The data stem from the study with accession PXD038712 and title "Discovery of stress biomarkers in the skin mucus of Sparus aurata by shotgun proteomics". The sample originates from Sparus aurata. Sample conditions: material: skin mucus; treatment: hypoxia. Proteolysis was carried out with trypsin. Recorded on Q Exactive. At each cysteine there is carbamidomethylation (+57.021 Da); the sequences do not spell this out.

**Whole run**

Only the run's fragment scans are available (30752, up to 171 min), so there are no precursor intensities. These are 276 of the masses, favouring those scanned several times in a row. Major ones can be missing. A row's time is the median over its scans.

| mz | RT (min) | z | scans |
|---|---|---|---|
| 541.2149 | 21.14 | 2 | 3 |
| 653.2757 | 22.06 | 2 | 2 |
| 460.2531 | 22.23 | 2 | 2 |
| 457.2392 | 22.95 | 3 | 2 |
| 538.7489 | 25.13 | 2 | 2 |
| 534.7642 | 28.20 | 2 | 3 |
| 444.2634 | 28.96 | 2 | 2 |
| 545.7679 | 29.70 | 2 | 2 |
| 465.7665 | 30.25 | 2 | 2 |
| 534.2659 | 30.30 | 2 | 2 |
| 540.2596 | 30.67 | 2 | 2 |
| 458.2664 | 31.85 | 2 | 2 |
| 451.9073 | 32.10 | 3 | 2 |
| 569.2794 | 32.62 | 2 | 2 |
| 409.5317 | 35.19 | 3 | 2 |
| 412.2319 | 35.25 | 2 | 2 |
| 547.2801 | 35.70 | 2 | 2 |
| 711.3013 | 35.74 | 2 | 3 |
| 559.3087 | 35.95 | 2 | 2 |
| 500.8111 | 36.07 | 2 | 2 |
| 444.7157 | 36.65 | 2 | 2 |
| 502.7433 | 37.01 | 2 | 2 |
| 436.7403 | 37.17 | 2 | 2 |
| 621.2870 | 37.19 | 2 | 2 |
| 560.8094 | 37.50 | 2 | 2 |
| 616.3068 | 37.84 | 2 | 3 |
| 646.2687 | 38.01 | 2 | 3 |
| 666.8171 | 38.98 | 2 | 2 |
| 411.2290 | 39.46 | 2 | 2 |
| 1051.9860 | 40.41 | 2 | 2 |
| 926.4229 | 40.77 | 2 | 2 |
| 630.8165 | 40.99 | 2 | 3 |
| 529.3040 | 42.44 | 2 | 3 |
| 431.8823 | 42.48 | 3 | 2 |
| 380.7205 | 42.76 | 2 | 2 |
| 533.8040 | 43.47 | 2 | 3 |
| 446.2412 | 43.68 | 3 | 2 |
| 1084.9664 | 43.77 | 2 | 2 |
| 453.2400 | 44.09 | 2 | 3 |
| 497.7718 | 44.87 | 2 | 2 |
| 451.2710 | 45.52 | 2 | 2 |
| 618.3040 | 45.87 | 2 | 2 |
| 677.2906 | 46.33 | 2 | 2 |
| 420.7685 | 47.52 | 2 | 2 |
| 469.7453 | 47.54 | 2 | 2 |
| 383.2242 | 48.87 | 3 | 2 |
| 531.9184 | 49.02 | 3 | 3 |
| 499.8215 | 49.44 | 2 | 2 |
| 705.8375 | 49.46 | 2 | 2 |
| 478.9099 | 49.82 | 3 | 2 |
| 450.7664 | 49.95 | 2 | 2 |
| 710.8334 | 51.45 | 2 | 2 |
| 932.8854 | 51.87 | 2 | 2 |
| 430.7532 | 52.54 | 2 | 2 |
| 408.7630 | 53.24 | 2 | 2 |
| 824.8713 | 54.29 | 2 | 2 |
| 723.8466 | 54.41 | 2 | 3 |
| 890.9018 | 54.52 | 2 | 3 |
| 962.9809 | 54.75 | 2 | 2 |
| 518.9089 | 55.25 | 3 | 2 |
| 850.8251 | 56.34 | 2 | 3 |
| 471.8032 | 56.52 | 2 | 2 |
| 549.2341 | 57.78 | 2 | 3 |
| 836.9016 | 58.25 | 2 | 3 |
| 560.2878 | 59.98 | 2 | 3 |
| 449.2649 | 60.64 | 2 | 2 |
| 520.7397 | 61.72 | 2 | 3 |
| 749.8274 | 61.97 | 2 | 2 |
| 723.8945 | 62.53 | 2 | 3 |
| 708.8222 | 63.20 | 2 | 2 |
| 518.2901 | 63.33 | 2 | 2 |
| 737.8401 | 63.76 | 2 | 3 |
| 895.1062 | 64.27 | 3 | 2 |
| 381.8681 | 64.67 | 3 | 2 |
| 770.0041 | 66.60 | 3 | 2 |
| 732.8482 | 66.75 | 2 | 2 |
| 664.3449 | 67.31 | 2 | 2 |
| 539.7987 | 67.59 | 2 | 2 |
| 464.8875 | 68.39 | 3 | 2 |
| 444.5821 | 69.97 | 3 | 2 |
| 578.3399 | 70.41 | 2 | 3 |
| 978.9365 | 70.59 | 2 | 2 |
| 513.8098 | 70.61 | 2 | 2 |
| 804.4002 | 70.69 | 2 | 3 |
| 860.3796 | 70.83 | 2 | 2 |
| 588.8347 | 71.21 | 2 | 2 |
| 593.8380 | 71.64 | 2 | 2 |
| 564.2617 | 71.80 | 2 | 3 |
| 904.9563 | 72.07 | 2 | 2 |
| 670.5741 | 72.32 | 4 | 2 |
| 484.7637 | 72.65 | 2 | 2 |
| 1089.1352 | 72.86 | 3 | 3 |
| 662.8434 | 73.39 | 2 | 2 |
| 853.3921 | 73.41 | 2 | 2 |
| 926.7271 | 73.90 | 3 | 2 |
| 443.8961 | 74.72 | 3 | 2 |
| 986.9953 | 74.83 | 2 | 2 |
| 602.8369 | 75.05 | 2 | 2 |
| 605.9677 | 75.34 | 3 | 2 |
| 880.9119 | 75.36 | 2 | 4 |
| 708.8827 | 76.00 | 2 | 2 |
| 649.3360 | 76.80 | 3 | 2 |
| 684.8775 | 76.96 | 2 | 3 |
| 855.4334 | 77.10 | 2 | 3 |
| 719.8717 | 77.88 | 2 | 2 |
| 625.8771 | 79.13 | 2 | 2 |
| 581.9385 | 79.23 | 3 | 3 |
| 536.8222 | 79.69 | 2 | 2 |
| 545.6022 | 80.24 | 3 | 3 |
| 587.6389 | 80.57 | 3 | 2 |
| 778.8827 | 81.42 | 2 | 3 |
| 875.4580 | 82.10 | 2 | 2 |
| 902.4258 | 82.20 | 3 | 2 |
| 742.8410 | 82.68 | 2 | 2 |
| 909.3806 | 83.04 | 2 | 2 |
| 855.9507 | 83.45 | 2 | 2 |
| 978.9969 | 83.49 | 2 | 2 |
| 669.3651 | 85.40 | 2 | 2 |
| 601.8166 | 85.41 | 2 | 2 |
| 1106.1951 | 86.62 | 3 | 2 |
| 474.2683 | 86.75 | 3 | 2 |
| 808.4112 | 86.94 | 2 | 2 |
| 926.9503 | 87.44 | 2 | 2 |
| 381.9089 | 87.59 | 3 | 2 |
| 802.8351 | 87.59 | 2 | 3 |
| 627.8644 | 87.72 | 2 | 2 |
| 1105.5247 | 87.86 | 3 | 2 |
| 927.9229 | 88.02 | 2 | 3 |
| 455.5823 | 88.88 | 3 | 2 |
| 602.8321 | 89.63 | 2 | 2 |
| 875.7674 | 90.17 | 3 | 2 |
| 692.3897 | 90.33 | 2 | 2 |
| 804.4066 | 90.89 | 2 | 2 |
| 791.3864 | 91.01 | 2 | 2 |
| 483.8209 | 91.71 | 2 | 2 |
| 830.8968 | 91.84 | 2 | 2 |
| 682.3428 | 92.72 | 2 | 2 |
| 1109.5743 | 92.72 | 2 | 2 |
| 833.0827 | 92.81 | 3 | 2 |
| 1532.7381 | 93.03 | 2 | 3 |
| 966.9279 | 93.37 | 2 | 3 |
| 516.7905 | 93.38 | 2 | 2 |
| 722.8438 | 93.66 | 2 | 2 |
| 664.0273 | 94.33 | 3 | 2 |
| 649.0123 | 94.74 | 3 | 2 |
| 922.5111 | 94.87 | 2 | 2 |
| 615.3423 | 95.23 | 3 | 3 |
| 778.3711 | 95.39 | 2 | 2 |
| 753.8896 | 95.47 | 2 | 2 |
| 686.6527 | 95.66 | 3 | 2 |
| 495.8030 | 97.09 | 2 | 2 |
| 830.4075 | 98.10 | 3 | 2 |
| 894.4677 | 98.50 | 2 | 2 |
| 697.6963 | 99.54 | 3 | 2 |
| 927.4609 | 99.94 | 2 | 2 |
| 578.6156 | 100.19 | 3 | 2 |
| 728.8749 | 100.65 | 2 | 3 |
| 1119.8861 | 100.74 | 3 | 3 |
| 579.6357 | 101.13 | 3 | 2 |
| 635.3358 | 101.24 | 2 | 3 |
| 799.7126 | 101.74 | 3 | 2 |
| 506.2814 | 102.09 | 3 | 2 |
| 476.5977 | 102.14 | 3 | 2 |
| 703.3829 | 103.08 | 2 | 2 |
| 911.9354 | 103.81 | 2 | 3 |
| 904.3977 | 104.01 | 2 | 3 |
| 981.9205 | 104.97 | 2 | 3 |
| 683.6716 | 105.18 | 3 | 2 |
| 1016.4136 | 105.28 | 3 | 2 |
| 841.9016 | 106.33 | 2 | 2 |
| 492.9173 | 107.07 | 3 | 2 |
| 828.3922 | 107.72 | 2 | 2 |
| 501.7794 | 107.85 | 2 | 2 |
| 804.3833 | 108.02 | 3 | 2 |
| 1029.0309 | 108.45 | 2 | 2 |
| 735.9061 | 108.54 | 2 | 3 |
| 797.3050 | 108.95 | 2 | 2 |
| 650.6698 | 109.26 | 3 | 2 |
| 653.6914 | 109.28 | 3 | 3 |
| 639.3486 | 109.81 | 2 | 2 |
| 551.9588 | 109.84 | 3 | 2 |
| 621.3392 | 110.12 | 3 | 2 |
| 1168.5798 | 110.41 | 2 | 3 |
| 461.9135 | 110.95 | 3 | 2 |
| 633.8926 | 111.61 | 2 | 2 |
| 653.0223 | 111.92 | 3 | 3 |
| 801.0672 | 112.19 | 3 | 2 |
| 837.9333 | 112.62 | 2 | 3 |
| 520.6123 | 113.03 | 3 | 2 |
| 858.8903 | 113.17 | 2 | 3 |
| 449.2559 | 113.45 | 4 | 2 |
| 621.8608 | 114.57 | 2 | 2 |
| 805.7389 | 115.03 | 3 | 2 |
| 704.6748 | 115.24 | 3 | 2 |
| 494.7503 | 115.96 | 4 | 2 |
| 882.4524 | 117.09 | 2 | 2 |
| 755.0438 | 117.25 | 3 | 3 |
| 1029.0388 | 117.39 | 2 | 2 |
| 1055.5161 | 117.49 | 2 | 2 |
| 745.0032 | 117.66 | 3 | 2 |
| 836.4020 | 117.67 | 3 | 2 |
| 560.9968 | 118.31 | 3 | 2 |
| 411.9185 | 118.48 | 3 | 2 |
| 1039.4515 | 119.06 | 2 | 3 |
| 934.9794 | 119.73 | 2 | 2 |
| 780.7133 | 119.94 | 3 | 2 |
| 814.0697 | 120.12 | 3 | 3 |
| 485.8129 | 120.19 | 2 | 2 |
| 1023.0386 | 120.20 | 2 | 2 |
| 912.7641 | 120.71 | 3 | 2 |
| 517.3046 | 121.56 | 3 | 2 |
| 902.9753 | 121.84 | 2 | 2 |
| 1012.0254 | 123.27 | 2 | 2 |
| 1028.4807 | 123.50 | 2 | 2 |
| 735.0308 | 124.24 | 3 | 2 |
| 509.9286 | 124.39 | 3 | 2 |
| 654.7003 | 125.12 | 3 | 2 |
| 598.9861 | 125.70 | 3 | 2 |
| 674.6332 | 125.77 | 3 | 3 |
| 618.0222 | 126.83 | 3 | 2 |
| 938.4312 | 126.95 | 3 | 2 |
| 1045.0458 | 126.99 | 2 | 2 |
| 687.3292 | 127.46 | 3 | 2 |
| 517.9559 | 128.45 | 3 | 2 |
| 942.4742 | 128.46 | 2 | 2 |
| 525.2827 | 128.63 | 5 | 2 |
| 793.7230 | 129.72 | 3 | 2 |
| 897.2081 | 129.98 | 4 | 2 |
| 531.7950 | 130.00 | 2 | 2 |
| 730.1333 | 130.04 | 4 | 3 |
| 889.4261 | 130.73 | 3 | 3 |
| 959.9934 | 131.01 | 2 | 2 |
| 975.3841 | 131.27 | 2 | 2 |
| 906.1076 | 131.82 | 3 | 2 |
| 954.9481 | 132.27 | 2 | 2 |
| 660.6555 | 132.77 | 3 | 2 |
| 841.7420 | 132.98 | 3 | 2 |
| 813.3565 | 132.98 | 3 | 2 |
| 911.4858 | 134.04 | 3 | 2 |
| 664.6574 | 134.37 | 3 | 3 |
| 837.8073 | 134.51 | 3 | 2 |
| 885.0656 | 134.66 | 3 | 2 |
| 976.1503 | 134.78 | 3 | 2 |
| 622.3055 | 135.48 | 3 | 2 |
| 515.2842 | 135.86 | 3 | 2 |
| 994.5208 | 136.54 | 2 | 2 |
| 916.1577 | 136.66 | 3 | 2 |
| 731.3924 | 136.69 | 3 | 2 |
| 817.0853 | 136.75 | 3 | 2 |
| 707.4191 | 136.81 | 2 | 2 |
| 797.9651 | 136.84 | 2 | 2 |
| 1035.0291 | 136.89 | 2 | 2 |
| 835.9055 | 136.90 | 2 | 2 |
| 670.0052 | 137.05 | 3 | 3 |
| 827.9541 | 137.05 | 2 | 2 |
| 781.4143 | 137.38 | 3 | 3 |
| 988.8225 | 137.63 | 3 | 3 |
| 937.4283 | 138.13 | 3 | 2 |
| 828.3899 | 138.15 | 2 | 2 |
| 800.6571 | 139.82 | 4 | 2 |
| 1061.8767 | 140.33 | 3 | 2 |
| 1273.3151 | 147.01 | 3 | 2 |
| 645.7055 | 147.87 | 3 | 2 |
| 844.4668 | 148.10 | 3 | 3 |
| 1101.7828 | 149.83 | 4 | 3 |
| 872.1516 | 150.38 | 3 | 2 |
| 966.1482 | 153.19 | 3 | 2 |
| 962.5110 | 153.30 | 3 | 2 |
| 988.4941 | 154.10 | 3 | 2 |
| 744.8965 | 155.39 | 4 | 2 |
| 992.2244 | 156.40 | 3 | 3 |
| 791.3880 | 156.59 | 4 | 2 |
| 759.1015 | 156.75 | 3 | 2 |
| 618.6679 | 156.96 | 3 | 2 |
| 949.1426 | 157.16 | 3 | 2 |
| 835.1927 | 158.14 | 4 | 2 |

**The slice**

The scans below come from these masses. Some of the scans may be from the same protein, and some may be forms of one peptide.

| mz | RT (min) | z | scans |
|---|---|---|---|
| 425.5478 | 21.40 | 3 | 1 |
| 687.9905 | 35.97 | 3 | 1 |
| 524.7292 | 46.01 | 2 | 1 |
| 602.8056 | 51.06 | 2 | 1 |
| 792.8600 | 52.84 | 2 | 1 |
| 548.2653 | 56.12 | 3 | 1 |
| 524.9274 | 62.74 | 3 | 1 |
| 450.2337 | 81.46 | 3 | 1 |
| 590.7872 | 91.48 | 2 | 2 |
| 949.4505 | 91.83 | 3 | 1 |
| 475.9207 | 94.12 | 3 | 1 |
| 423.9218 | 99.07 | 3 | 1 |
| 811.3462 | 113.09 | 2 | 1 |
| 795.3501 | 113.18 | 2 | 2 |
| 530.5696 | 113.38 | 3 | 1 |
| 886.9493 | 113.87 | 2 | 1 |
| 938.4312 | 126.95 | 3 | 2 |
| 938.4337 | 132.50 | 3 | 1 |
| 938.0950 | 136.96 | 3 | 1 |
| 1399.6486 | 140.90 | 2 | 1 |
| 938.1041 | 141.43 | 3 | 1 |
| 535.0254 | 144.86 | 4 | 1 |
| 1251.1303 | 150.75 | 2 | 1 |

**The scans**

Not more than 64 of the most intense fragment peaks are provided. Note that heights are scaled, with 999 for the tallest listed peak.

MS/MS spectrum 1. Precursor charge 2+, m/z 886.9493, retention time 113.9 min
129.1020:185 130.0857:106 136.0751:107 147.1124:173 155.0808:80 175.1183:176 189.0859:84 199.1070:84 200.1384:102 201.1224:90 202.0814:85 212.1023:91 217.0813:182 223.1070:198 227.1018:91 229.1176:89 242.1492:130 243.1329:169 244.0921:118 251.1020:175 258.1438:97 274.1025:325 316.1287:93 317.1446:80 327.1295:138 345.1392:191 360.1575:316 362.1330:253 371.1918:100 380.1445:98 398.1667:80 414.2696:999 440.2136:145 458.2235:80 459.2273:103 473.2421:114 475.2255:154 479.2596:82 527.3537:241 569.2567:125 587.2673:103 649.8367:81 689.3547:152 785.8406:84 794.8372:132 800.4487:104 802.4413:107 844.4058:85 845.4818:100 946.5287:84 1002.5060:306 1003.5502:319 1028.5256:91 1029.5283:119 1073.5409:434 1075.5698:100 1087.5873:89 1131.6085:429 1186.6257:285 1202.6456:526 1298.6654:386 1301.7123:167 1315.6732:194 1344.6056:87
What each peak is:
y4	414.2696
y11	1073.5409
b3	274.1025
y10	1002.5060
y12	1186.6257
y5	527.3537
y13	1315.6732
b4	345.1392
y1-H2O	129.1020
b2	217.0813
y1	147.1124
int LE	243.1329
b5-H2O	440.2136
b4-H2O	327.1295
int GAL	242.1492
b6-H2O	569.2567
y1-NH3	130.0857
y8	800.4487
b6	587.2673
int EGAL	371.1918
int DL-CO	201.1224
int DL	229.1176
a2	189.0859
int PG	155.0808
b5	458.2235
a4	317.1446
Call: SEGALELADSSADLPGLK [firm, 99%]

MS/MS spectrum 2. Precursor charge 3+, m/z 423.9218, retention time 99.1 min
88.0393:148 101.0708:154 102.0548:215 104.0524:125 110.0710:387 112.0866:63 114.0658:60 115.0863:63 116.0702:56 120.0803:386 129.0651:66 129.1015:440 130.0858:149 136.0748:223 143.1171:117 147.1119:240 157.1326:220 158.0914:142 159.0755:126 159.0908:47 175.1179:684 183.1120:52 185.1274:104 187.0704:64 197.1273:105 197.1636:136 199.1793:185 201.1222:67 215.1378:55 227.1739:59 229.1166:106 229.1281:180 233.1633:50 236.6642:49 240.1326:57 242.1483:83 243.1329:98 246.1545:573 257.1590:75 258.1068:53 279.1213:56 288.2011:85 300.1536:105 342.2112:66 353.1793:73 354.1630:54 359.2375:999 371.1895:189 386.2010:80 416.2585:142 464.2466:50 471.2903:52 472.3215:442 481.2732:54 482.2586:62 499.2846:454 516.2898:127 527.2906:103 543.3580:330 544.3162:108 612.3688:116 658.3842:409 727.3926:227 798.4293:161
What each peak is:
y3	359.2375
y1	175.1179
y2	246.1545
b4	499.2846
y4	472.3215
y6	658.3842
b2-H2O++	120.0803
y5	543.3580
b6	727.3926
int AL-CO	157.1326
immonium E	102.0548
int QEL	371.1895
int LI-CO	199.1793
y2-NH3	229.1281
b7	798.4293
immonium Q	101.0708
immonium D	88.0393
y1-NH3	158.0914
int DA-CO	159.0755
b5	612.3688
int ID	229.1166
int IDA	300.1536
int AL	185.1274
int EL	243.1329
b3	386.2010
b2	257.1590
int QEL-H2O	353.1793
int ID-CO	201.1222
y3-NH3	342.2112
int DA	187.0704
immonium R-NH3	112.0866
b4-NH3	482.2586
int LI	227.1739
b2-NH3	240.1326
int EL-CO	215.1378
b4-H2O	481.2732
int QE	258.1068
a4	471.2903
y4++	236.6642
Call: KQELIDALIAR [firm, 99%]

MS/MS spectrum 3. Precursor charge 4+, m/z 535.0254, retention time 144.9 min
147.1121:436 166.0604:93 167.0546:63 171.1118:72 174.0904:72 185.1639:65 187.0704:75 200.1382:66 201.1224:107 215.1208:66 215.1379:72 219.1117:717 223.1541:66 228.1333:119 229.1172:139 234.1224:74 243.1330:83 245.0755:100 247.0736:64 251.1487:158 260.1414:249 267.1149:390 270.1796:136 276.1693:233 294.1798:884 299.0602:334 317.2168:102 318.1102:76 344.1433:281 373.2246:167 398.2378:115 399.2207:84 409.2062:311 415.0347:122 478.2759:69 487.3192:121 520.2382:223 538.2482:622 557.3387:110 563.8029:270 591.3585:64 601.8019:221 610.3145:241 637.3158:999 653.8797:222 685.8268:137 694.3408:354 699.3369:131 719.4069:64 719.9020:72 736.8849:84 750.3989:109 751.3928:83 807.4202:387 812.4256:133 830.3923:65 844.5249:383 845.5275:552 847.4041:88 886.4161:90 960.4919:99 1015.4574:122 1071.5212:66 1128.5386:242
What each peak is:
y5	637.3158
y2	294.1798
y4	538.2482
y1	147.1121
y7	807.4202
b12++	694.3408
y3	409.2062
int VED	344.1433
b2	260.1414
y2-H2O	276.1693
y4-H2O	520.2382
b10++	601.8019
b3	373.2246
int VE	229.1172
b12-NH3++	685.8268
int GLV	270.1796
int QGLV	398.2378
y6	750.3989
int VE-CO	201.1224
int ED	245.0755
int GLVE	399.2207
int LE	243.1330
int EG	187.0704
int LE-CO	215.1379
int GL	171.1118
Call: MKLEGELRNMQGLVEDFK [firm, 99%]

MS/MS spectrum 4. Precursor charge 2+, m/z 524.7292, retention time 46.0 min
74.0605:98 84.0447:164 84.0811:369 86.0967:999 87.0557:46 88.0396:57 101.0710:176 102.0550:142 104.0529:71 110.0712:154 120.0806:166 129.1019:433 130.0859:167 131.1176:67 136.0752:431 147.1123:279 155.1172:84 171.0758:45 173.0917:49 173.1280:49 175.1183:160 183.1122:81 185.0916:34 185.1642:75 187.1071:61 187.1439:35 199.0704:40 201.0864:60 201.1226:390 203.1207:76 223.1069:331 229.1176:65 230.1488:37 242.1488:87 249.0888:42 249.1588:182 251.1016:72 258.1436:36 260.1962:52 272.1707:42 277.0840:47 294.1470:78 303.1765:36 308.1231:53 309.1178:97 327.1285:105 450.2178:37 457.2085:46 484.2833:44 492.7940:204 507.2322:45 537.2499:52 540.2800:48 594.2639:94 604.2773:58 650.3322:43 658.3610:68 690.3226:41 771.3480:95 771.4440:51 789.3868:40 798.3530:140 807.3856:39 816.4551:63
What each peak is:
immonium Y	136.0752
a2	223.1069
immonium F	120.0806
y1	175.1183
y8	798.3530
y6	594.2639
b2	251.1016
immonium M	104.0529
b3	308.1231
y5	507.2322
Call: SYGFSGGSMR [good, 85%]

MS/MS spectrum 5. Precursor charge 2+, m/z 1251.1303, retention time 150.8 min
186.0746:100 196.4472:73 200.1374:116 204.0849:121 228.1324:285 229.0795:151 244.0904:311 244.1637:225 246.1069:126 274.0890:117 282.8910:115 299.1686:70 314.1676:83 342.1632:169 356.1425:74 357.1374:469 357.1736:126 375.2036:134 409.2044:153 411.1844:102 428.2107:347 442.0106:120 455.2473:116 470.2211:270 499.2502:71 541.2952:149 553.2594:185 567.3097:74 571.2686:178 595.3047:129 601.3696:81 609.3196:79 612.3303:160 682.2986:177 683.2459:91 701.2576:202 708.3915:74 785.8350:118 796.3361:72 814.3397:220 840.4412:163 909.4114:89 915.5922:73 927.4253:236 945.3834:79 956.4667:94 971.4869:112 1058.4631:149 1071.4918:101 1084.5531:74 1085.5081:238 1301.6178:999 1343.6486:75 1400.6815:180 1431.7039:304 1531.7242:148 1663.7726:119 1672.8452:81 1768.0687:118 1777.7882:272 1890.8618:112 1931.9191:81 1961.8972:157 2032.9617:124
What each peak is:
b4	428.2107
b2	228.1324
y2	244.1637
b8	840.4412
b6	612.3303
b5	541.2952
b6-NH3	595.3047
b3	357.1736
a2	200.1374
b9	971.4869
b4-NH3	411.1844
b7-NH3	708.3915
Call: NLEALALDMM[+15.9949]VPEETEDLILPK selected as M+1 [fair, 75%] or NLEALALDM[+15.9949]MVPEETEDLILPK selected as M+1 [speculative, 10%]

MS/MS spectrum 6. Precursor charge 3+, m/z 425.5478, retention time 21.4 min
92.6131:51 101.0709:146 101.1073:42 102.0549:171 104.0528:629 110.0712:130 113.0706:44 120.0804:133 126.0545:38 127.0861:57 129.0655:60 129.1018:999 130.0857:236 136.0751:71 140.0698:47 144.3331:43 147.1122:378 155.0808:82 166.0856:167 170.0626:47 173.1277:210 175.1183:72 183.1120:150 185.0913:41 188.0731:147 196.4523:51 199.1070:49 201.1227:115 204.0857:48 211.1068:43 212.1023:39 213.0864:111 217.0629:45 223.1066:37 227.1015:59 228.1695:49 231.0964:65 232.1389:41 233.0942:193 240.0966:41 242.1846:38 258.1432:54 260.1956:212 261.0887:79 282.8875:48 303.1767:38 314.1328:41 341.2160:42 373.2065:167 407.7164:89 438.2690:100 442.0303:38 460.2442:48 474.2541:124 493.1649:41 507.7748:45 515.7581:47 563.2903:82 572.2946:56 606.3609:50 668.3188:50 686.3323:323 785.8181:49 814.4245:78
What each peak is:
y1-H2O	129.1018
immonium M	104.0528
y1	147.1122
y6	686.3323
y1-NH3	130.0857
a2	233.0942
immonium E	102.0549
y3	373.2065
y4	474.2541
y7++	407.7164
y10-H2O++	563.2903
b2	261.0887
y7	814.4245
y10++	572.2946
y2-H2O	258.1432
y6-H2O	668.3188
y9++	507.7748
immonium K	101.1073
int PDT	314.1328
Call: METVKPDTPEK [firm, 99%]

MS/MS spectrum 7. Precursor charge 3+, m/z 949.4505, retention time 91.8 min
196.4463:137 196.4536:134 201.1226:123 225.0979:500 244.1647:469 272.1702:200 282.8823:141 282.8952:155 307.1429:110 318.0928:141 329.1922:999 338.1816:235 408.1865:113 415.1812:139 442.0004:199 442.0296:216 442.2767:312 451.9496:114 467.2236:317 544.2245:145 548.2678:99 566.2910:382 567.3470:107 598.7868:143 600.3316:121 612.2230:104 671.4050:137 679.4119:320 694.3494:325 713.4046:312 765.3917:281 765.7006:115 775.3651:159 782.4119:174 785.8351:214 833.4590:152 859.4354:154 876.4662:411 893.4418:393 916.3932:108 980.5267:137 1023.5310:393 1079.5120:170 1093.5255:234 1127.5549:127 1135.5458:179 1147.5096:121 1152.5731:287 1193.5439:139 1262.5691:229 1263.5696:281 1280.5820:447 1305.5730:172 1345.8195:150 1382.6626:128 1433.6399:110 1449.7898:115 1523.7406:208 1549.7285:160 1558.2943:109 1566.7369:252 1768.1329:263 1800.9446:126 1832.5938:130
What each peak is:
y3	329.1922
b2	225.0979
b12	1280.5820
y7	876.4662
b8	893.4418
y8	1023.5310
b5	566.2910
b6	694.3494
b4	467.2236
y6	713.4046
y4	442.2767
y9	1152.5731
b12-NH3	1263.5696
b7	765.3917
y13	1566.7369
b3	338.1816
b12-H2O	1262.5691
y2	272.1702
y9-NH3	1135.5458
b10	1079.5120
y13-NH3	1549.7285
y13-NH3++	775.3651
y7-NH3	859.4354
int PSTEE	544.2245
int PSTE	415.1812
b11	1193.5439
y11	1382.6626
Call: SHLEVQAQGENSPSTEEFYNR[+0.9840]IGPR [firm, 99%]

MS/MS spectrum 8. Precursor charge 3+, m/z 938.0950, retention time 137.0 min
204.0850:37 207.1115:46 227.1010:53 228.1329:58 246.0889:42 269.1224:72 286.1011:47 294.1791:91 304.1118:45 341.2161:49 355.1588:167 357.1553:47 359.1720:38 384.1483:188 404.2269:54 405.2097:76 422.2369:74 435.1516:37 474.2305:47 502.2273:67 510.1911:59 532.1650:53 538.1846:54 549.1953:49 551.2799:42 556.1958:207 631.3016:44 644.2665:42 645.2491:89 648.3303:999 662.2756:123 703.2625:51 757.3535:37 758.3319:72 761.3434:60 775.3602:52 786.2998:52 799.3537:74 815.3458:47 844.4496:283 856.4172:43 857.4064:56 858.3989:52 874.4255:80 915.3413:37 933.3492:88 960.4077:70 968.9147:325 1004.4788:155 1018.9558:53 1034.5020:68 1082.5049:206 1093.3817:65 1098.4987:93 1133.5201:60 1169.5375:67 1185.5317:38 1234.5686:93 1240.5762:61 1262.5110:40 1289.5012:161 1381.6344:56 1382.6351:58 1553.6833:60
What each peak is:
y10	1082.5049
y7	799.3537
y11	1169.5375
y12	1240.5762
a2	207.1115
Call: SFSSQSAIVGSRMSM[+15.9949]ASPSVGSMFMAR [speculative, 30%] or SFSSQSAIVGSRM[+15.9949]SMASPSVGSMFMAR [speculative, 25%]

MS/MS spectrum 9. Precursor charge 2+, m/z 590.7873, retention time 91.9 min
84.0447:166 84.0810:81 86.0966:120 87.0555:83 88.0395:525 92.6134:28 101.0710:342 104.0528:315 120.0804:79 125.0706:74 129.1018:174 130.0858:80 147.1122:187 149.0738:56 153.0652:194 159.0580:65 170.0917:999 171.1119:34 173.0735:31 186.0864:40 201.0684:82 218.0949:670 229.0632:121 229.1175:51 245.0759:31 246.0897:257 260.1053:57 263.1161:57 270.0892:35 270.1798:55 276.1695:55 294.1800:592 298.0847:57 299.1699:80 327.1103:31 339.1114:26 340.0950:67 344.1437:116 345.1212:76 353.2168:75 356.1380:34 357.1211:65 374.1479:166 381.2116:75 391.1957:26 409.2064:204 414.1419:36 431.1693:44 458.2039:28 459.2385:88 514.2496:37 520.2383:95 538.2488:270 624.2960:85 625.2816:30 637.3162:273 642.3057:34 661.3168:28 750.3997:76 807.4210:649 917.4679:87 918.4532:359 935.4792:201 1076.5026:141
Against scan 3, the neutral mass is about 956.51 Da lighter. Recurring here: scan 3's y1, y2, y3, y4, y5, y6 and y7.
What each peak is:
a2	218.0949
y7	807.4210
y2	294.1800
immonium D	88.0395
y8-NH3	918.4532
immonium Q	101.0710
immonium M	104.0528
y5	637.3162
y4	538.2488
b2	246.0897
y3	409.2064
y8	935.4792
y1	147.1122
y1-H2O	129.1018
immonium E-H2O	84.0447
b3	374.1479
b2-NH3	229.0632
immonium L/I	86.0966
int VED	344.1437
y4-H2O	520.2383
y8-H2O++	459.2385
y8-H2O	917.4679
a1	87.0555
immonium K-NH3	84.0810
y1-NH3	130.0858
int QGL	299.1699
immonium F	120.0804
y6	750.3997
b3-NH3	357.1211
int MQ	260.1053
int GLV	270.1798
y2-H2O	276.1695
int VE	229.1175
b4	431.1693
int QG	186.0864
b4-NH3	414.1419
b3-H2O	356.1380
int GL	171.1119
int ED	245.0759
y3-H2O	391.1957
Call: NMQGLVEDFK [firm, 99%]

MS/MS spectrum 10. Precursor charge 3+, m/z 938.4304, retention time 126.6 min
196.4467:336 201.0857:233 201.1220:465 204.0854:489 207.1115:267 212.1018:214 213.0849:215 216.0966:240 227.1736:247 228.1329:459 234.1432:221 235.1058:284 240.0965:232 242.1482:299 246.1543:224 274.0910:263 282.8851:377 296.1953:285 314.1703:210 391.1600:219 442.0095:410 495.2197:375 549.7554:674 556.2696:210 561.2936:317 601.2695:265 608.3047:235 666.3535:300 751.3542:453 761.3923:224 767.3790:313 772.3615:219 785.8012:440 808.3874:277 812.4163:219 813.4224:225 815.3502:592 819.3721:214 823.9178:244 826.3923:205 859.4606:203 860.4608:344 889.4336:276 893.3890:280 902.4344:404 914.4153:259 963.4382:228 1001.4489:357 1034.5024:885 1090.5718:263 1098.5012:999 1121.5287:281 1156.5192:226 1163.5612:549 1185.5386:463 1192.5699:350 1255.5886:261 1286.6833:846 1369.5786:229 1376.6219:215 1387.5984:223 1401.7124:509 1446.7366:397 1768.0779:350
What each peak is:
y10	1098.5012
y10-CH4SO	1034.5024
y10++	549.7554
y7	815.3502
y11	1185.5386
y7-CH4SO	751.3542
y9	1001.4489
y12-CH4SO	1192.5699
b2	235.1058
y11-CH4SO	1121.5287
b8	808.3874
b9-H2O	889.4336
a2	207.1115
y8	914.4153
y2	246.1543
y13	1387.5984
b4-H2O	391.1600
Call: SFSSQSAIVGSRMSMASPSVGSMFM[+15.9949]AR selected as M+1 [tentative, 45%] or SFSSQSAIVGSRMSMASPSVGSM[+15.9949]FMAR selected as M+1 [tentative, 40%]

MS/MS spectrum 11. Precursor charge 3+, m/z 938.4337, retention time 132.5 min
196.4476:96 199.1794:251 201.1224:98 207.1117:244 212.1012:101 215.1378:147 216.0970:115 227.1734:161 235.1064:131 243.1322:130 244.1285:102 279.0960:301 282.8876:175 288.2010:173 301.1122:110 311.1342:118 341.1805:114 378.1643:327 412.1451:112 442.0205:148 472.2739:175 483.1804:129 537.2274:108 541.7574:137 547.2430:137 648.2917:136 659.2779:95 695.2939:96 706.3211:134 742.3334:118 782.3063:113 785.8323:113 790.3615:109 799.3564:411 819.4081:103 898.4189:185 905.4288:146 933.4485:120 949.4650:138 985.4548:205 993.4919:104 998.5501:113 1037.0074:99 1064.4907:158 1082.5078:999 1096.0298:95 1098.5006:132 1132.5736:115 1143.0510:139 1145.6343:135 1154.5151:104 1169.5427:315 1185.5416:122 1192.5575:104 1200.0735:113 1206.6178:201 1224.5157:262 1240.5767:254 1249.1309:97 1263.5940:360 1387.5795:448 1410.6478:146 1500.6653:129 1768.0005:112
What each peak is:
y10	1082.5078
y7	799.3564
y11	1169.5427
y12	1240.5767
a2	207.1117
y9	985.4548
y8	898.4189
y10-H2O	1064.4907
y10++	541.7574
b2	235.1064
y6	742.3334
int PSVG	341.1805
b8-H2O	790.3615
b5	537.2274
int VGS	244.1285
b7	695.2939
Call: SFSSQSAIVGSRM[+15.9949]SMASPSVGSMFMAR selected as M+1 [tentative, 45%] or SFSSQSAIVGSRMSM[+15.9949]ASPSVGSMFMAR selected as M+1 [tentative, 45%]

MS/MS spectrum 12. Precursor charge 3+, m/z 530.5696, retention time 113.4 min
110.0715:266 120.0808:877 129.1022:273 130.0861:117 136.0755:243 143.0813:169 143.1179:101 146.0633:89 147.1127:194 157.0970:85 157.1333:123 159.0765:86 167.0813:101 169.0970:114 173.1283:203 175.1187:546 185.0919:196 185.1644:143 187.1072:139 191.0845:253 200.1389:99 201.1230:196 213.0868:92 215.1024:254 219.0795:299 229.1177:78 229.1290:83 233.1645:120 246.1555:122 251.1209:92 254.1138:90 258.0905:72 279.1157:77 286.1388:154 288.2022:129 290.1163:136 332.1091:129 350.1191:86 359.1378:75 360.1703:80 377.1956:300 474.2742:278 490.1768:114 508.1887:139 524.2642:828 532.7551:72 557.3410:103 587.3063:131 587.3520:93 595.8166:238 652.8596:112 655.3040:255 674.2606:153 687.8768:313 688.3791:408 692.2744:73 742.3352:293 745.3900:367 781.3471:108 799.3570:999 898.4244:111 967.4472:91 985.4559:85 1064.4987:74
What each peak is:
y7	799.3570
immonium F	120.0808
y4	524.2642
y1	175.1187
y3	377.1956
b2	219.0795
y6	742.3352
int VG-CO	129.1022
y5	655.3040
a2	191.0845
int SP	185.0919
b7-H2O	674.2606
int SV	187.1072
b5	508.1887
int SMA	290.1163
b3-H2O	332.1091
y2	246.1555
b5-H2O	490.1768
int SV-H2O	169.0970
y8	898.4244
y7-H2O	781.3471
int SP-H2O	167.0813
int MF-CO	251.1209
y9-H2O	967.4472
int AS	159.0765
b3	350.1191
y9	985.4559
int VG	157.0970
y2-NH3	229.1290
y3-NH3	360.1703
int MF	279.1157
y10-H2O	1064.4987
b7	692.2744
y10-H2O++	532.7551
Call: MSMASPSVGSMFMAR [firm, 99%]

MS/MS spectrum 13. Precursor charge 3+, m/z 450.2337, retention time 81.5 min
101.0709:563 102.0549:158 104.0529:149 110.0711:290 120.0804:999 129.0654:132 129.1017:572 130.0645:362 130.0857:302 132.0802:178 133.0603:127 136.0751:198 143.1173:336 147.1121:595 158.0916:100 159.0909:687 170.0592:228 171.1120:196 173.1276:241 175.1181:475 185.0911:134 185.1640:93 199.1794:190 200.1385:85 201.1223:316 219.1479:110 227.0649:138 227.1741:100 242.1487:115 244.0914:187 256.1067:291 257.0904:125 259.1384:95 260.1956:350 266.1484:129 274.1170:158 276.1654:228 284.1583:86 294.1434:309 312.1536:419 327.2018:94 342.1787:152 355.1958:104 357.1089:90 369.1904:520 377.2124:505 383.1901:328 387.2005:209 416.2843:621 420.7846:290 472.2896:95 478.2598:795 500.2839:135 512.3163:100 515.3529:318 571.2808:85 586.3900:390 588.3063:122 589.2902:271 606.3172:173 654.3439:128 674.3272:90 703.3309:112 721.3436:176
What each peak is:
y4	478.2598
immonium W	159.0909
immonium Q	101.0709
b3-H2O	369.1904
y3	377.2124
y1	175.1181
b2-H2O	256.1067
y5-NH3	589.2902
y2	276.1654
b3	387.2005
y6	721.3436
y5	606.3172
b2	274.1170
b4	500.2839
y5-H2O	588.3063
y6-H2O	703.3309
y1-NH3	158.0916
a4	472.2896
y2-NH3	259.1384
Call: WSLLQDQTTTR [firm, 99%]

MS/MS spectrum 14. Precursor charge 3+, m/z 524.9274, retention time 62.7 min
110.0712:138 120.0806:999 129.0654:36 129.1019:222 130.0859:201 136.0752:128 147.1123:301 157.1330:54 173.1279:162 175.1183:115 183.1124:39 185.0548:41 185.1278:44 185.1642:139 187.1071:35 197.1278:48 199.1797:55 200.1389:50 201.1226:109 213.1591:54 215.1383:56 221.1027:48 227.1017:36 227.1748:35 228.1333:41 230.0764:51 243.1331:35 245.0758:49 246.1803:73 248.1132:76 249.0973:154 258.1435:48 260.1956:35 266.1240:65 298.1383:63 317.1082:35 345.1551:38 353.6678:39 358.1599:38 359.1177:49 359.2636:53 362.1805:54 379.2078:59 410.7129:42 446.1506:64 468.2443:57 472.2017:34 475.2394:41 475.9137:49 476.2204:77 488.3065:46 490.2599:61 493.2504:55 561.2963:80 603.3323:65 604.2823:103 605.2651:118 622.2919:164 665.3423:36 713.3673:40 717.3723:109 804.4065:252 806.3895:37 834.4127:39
What each peak is:
immonium F	120.0806
y1	147.1123
y7	804.4065
y1-H2O	129.1019
y1-NH3	130.0859
b5	622.2919
b2-NH3	249.0973
int LV-CO	185.1642
immonium H	110.0712
b5-NH3	605.2651
y6	717.3723
b5-H2O	604.2823
b4-NH3	476.2204
b2-H2O	248.1132
y2	246.1803
y5	603.3323
b2	266.1240
int SNDE	446.1506
b3	379.2078
int EL-CO	215.1383
b4	493.2504
int LV	213.1591
b3-NH3	362.1805
y3	359.2636
int ND	230.0764
int LN-CO	200.1389
int NDE	359.1177
int DE	245.0758
y4	488.3065
b4-H2O	475.2394
int LN	228.1333
int DEL	358.1599
int EL	243.1331
int SND	317.1082
int NDEL	472.2017
Call: QHLNEFSNDELVK [firm, 99%]

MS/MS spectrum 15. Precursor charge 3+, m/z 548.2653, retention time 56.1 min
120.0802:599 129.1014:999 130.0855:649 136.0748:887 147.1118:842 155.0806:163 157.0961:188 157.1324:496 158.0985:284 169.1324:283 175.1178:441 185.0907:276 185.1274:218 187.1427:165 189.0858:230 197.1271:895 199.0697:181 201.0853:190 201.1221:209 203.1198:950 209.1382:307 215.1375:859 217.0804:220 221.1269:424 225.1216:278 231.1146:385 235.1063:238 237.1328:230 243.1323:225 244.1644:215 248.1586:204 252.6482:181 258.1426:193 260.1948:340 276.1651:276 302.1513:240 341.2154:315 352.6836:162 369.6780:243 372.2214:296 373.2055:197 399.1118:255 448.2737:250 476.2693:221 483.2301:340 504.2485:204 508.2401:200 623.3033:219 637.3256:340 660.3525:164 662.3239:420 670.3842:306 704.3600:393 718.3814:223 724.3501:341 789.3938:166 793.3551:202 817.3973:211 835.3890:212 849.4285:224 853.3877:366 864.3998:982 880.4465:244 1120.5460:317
What each peak is:
y1-H2O	129.1014
immonium Y	136.0748
y1	147.1118
y1-NH3	130.0855
b5	662.3239
a2	209.1382
y4	372.2214
b2	237.1328
y2-NH3	201.1221
y3-NH3	258.1426
Call: HVYVYHDLDEPGAK [good, 90%]

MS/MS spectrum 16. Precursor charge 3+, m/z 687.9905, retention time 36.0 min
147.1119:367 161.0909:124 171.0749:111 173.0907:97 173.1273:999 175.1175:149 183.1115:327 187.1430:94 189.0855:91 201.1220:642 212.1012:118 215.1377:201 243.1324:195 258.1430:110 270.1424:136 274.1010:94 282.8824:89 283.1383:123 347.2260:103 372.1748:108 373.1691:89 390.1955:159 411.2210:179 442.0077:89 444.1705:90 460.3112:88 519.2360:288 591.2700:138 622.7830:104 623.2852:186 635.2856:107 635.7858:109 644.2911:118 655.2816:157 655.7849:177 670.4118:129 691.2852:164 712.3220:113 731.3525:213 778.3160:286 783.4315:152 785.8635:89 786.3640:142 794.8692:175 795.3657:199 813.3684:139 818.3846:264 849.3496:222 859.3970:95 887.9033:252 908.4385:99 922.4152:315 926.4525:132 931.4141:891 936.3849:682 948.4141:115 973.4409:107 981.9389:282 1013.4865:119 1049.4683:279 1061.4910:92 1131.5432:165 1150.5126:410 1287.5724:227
What each peak is:
a2	173.1273
y18++	931.4141
y9	936.3849
b2	201.1220
y11	1150.5126
y1	147.1119
b2-H2O	183.1115
y18-H2O++	922.4152
y4	519.2360
y7	778.3160
y19++	981.9389
y10	1049.4683
y17++	887.9033
y12	1287.5724
y8	849.3496
int TL	215.1377
y15++ 13C	795.3657
y15++	794.8692
y6	691.2852
y3	390.1955
y15-NH3++	786.3640
b3-H2O	270.1424
int TS-CO	161.0909
b10	1013.4865
y12++	644.2911
int TS-H2O	171.0749
y2-H2O	258.1430
y12-H2O++ 13C	635.7858
y12-H2O++	635.2856
y16++	859.3970
int SGE	274.1010
int TL-CO	187.1430
int TS	189.0855
y3-NH3	373.1691
y15-H2O++	785.8635
Call: VTSGESTLHTISASGDENEK [firm, 99%]

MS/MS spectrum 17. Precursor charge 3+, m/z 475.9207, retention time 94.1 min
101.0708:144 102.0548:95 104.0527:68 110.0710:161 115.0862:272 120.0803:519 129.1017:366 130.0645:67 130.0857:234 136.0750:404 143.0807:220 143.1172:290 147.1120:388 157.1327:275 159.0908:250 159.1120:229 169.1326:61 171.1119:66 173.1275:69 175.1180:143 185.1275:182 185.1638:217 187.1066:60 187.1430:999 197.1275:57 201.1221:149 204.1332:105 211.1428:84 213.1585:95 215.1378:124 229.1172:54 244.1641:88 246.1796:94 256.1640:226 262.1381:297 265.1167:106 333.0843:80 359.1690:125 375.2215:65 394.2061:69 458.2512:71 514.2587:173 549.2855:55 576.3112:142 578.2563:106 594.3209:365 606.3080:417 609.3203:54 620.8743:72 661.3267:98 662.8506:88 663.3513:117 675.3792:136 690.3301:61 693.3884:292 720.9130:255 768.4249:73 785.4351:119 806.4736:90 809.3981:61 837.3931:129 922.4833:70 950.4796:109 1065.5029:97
What each peak is:
a2	187.1430
immonium F	120.0803
y10++	606.3080
y1	147.1120
y1-H2O	129.1017
y2	262.1381
y1-NH3	130.0857
b2	215.1378
y11++ 13C	663.3513
y11++	662.8506
y3	375.2215
b2-H2O	197.1275
y9++	549.2855
y5	609.3203
Call: TLNNRFASFIDK [firm, 99%]

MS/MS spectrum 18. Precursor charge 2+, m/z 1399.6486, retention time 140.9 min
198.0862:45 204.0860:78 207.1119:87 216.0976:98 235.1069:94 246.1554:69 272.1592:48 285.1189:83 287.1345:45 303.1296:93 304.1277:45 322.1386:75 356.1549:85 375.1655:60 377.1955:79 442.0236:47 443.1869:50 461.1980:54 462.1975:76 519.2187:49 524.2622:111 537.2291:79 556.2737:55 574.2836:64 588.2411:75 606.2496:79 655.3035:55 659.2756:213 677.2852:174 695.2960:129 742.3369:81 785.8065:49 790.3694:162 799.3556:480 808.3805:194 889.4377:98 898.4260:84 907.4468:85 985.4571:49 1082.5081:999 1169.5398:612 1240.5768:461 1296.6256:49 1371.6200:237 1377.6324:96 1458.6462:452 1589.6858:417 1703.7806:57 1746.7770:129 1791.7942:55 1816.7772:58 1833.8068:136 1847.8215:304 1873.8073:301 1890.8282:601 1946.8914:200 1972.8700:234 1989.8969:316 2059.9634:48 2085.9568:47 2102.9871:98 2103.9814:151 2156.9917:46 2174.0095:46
What each peak is:
y10	1082.5081
y11	1169.5398
y7	799.3556
y12	1240.5768
y14	1458.6462
y15	1589.6858
y13	1371.6200
b8	808.3805
b7-H2O	677.2852
b8-H2O	790.3694
b7	695.2960
y4	524.2622
b9-H2O	889.4377
int SQ	216.0976
b2	235.1069
int SSQ	303.1296
a2	207.1119
b9	907.4468
y8	898.4260
int SSQ-H2O	285.1189
y6	742.3369
y3	377.1955
b6-H2O	606.2496
b5	537.2291
b3	322.1386
y2	246.1554
int VGSM	375.1655
y5	655.3035
b5-H2O	519.2187
y9	985.4571
int SAI	272.1592
b3-H2O	304.1277
int SQ-H2O	198.0862
int QSA	287.1345
Call: SFSSQSAIVGSRMSMASPSVGSMFMAR selected as M+2 [firm, 99%]

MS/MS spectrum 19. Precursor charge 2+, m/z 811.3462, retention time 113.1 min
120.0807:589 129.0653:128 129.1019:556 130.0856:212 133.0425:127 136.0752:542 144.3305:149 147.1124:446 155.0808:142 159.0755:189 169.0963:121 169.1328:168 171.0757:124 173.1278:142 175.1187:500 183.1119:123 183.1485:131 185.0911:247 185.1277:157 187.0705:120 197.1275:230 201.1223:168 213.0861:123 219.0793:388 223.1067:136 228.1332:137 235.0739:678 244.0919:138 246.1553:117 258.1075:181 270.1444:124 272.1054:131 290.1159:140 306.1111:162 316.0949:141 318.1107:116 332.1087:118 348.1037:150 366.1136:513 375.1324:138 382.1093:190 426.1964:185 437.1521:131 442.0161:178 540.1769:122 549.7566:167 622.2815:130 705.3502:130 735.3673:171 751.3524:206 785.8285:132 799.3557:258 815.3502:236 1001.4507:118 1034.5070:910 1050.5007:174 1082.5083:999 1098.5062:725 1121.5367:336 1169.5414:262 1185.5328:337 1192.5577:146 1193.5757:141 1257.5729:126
What each peak is:
y10-CH4SO	1034.5070
y10	1098.5062
b2	235.0739
immonium F	120.0807
b3	366.1136
y1	175.1187
y11	1185.5328
y11-CH4SO	1121.5367
y7	815.3502
y7-CH4SO	751.3524
y10++	549.7566
b3-H2O	348.1037
int SMA	290.1159
int SMA-H2O	272.1054
b4	437.1521
b2-CH4SO	171.0757
y9	1001.4507
y2	246.1553
Call: M[+15.9949]SMASPSVGSM[+15.9949]FMAR [tentative, 40%] or M[+15.9949]SMASPSVGSMFM[+15.9949]AR [speculative, 25%] or MSM[+15.9949]ASPSVGSM[+15.9949]FMAR [speculative, 20%] or MSM[+15.9949]ASPSVGSMFM[+15.9949]AR [speculative, 15%]

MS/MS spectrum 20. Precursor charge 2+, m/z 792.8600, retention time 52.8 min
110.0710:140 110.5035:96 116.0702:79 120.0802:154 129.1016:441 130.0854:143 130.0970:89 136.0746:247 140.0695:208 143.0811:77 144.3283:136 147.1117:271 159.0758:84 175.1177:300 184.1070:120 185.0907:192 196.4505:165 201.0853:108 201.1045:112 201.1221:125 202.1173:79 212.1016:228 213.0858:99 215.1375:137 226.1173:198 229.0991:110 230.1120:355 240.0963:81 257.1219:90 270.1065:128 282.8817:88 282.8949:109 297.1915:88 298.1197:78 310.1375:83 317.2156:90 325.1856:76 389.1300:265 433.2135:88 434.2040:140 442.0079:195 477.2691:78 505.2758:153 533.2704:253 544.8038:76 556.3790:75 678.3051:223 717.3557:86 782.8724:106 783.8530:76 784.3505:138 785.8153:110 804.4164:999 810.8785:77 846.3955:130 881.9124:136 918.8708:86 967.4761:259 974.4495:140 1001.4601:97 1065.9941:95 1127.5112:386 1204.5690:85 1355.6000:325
What each peak is:
y8	804.4164
y10	1127.5112
b2	230.1120
y12	1355.6000
y1	175.1177
int PMC	389.1300
y9	967.4761
immonium Y	136.0746
b2-H2O	212.1016
y12++	678.3051
parent-NH3++	784.3505
b2-NH3	213.0858
b3-NH3	310.1375
a2	202.1173
parent-H2O++	783.8530
Call: QTPMCYPSSVTSAR [good, 90%]

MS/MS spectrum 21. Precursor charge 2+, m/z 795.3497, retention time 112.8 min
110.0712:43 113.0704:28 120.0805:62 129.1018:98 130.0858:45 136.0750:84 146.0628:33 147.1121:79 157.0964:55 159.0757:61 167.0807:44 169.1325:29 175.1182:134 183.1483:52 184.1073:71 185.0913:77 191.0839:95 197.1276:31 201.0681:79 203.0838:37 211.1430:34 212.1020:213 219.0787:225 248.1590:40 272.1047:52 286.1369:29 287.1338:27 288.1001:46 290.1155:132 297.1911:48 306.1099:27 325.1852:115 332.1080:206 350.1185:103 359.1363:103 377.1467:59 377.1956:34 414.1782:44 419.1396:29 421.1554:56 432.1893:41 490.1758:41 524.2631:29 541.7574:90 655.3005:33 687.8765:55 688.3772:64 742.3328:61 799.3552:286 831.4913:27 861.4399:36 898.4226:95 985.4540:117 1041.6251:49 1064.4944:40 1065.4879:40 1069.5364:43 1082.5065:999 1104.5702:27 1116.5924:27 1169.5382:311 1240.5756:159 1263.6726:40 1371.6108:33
Same neutral mass as scan 12, in a different charge state. The peaks in common include that scan's y1, y3, y4, y5, y6, y7, y8 and y9.
What each peak is:
y10	1082.5065
y11	1169.5382
y7	799.3552
b2	219.0787
b3-H2O	332.1080
y12	1240.5756
y1	175.1182
int SMA	290.1155
y9	985.4540
b3	350.1185
int VG-CO	129.1018
a2	191.0839
y8	898.4226
y10++	541.7574
b2-H2O	201.0681
int SP	185.0913
immonium F	120.0805
y6	742.3328
int AS	159.0757
int SMAS	377.1467
b4	421.1554
int VG	157.0964
int SMA-H2O	272.1047
int SP-H2O	167.0807
b5-H2O	490.1758
y10-NH3	1065.4879
y10-H2O	1064.4944
int MA	203.0838
y3	377.1956
y5	655.3005
y13	1371.6108
y4	524.2631
Call: MSMASPSVGSMFMAR [firm, 99%]

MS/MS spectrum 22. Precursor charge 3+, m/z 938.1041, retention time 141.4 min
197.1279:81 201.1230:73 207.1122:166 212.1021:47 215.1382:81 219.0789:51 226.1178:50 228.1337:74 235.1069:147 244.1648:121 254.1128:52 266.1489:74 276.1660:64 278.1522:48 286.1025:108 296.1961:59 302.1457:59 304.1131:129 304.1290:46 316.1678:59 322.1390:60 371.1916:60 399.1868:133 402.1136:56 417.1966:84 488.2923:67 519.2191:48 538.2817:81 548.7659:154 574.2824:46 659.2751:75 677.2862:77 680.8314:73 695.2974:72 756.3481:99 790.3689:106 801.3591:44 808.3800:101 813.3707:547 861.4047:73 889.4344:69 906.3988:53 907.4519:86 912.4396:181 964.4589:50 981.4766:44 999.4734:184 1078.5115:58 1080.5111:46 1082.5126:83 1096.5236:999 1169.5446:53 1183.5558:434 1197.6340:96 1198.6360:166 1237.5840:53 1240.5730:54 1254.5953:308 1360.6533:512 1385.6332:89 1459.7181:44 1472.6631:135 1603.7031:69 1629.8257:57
Relative to scan 21, the neutral mass is about 1222.61 Da heavier. The peaks in common include scan 21's y10, y11 and y12.
What each peak is:
b16-H2O++	813.3707
a2	207.1122
b2	235.1069
b8-H2O	790.3689
b8	808.3800
b9	907.4519
y10	1082.5126
b7-H2O	677.2862
b7	695.2974
b9-H2O	889.4344
b3	322.1390
int SPSV	371.1916
y12	1240.5730
y24-NH3++	1237.5840
y11	1169.5446
b10	964.4589
b5-H2O	519.2191
b3-H2O	304.1290
Call: SFSSQSAIVGSRMSM[+15.9949]ASPSVGSMFMAR [tentative, 50%] or SFSSQSAIVGSRM[+15.9949]SMASPSVGSMFMAR [tentative, 40%]

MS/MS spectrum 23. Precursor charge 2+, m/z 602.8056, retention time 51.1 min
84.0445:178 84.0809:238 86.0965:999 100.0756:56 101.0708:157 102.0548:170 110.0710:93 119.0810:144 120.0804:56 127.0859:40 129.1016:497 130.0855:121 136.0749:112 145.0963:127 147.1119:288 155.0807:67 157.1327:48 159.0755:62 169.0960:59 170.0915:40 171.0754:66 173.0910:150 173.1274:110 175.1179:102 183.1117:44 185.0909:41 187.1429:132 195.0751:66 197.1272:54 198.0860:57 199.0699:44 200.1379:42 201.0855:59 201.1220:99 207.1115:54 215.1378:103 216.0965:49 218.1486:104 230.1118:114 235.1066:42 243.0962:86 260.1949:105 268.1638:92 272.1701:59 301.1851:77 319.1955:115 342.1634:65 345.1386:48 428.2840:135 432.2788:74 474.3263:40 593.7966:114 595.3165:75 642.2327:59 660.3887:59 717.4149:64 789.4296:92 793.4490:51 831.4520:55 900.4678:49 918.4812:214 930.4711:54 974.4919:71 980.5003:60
What each peak is:
immonium L/I	86.0965
y1-H2O	129.1016
y1	147.1119
immonium K-NH3	84.0809
immonium E-H2O	84.0445
immonium E	102.0548
a1	101.0708
y1-NH3	130.0855
y3	319.1955
parent-H2O++	593.7966
y2	218.1486
y2-NH3	201.1220
y7	789.4296
y3-H2O	301.1851
y4	432.2788
y6	660.3887
b6-H2O	642.2327
b2-H2O	198.0860
b2	216.0965
y8-H2O	900.4678
b2-NH3	199.0699
y2-H2O	200.1379
Call: QSAEEDILTAK [firm, 99%]

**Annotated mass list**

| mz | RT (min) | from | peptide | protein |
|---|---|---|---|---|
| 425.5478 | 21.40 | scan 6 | METVKPDTPEK | EIF5 |
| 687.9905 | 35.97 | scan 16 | VTSGESTLHTISASGDENEK | Proteoglycan 4-like (A0A671XEP0) |
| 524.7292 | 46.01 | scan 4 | SYGFSGGSMR | Keratin 5 (A0A671UA90) (or a close relative) |
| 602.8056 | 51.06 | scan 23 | QSAEEDILTAK | Epidermal growth factor receptor kinase substrate 8-like protein 1 (A0A671W3Y2) |
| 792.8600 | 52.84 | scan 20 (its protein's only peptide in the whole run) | QTPMCYPSSVTSAR | CNOT10 (rests on one peptide) |
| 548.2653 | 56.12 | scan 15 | HVYVYHDLDEPGAK | XRCC6 |
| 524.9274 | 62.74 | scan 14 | QHLNEFSNDELVK | ftr83 |
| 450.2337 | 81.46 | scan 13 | WSLLQDQTTTR | Keratin 5 (A0A671UA90) (or a close relative) |
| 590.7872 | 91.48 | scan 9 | NMQGLVEDFK | Keratin 5 (A0A671UA90) (or a close relative) |
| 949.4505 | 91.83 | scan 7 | SHLEVQAQGENSPSTEEFYNR[+0.9840]IGPR | Uncharacterized protein (A0A671YKG0) |
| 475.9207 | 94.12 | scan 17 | TLNNRFASFIDK | Keratin 5 (A0A671UA90) (or a close relative) |
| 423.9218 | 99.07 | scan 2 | KQELIDALIAR | XRCC6 |
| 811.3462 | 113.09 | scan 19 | M[+15.9949]SMASPSVGSM[+15.9949]FMAR (site uncertain) | Keratin 5 (A0A671UA90) (or a close relative) |
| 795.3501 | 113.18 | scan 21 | MSMASPSVGSMFMAR | Keratin 5 (A0A671UA90) (or a close relative) |
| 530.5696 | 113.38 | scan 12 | MSMASPSVGSMFMAR | Keratin 5 (A0A671UA90) (or a close relative) |
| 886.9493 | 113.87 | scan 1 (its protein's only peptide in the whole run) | SEGALELADSSADLPGLK | NSUN2 (rests on one peptide) |
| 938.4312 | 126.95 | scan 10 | SFSSQSAIVGSRMSMASPSVGSMFM[+15.9949]AR selected as M+1 (site uncertain) | Keratin 5 (A0A671UA90) (or a close relative) |
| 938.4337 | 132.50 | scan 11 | SFSSQSAIVGSRM[+15.9949]SMASPSVGSMFMAR selected as M+1 (site uncertain) | Keratin 5 (A0A671UA90) (or a close relative) |
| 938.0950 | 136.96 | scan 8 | SFSSQSAIVGSRMSM[+15.9949]ASPSVGSMFMAR (only a guess) | Keratin 5 (A0A671UA90) (or a close relative), if the peptide is right |
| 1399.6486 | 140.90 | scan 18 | SFSSQSAIVGSRMSMASPSVGSMFMAR selected as M+2 | Keratin 5 (A0A671UA90) (or a close relative) |
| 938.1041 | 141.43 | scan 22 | SFSSQSAIVGSRMSM[+15.9949]ASPSVGSMFMAR (site uncertain) | Keratin 5 (A0A671UA90) (or a close relative) |
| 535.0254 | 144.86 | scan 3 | MKLEGELRNMQGLVEDFK | Keratin 5 (A0A671UA90) (or a close relative) |
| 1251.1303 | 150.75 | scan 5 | NLEALALDMM[+15.9949]VPEETEDLILPK selected as M+1 (site uncertain) | XRCC6 |

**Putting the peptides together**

- Scans 2, 5 and 15: 3 peptides of DNA helicase (XRCC6, A0A671TZ73). These scans cover residues 123-136, 511-532 and 621-631 of its 634 residues.
- Scans 3, 4, 9, 10, 11, 12, 13, 17, 18, 19, 21 and 22: 7 peptides of Keratin 5 (LOC115584555, A0A671UA90). These scans cover residues 27-36, 46-72, 164-175, 190-200 and 226-243 of its 561 residues. Scan 8 may belong here too.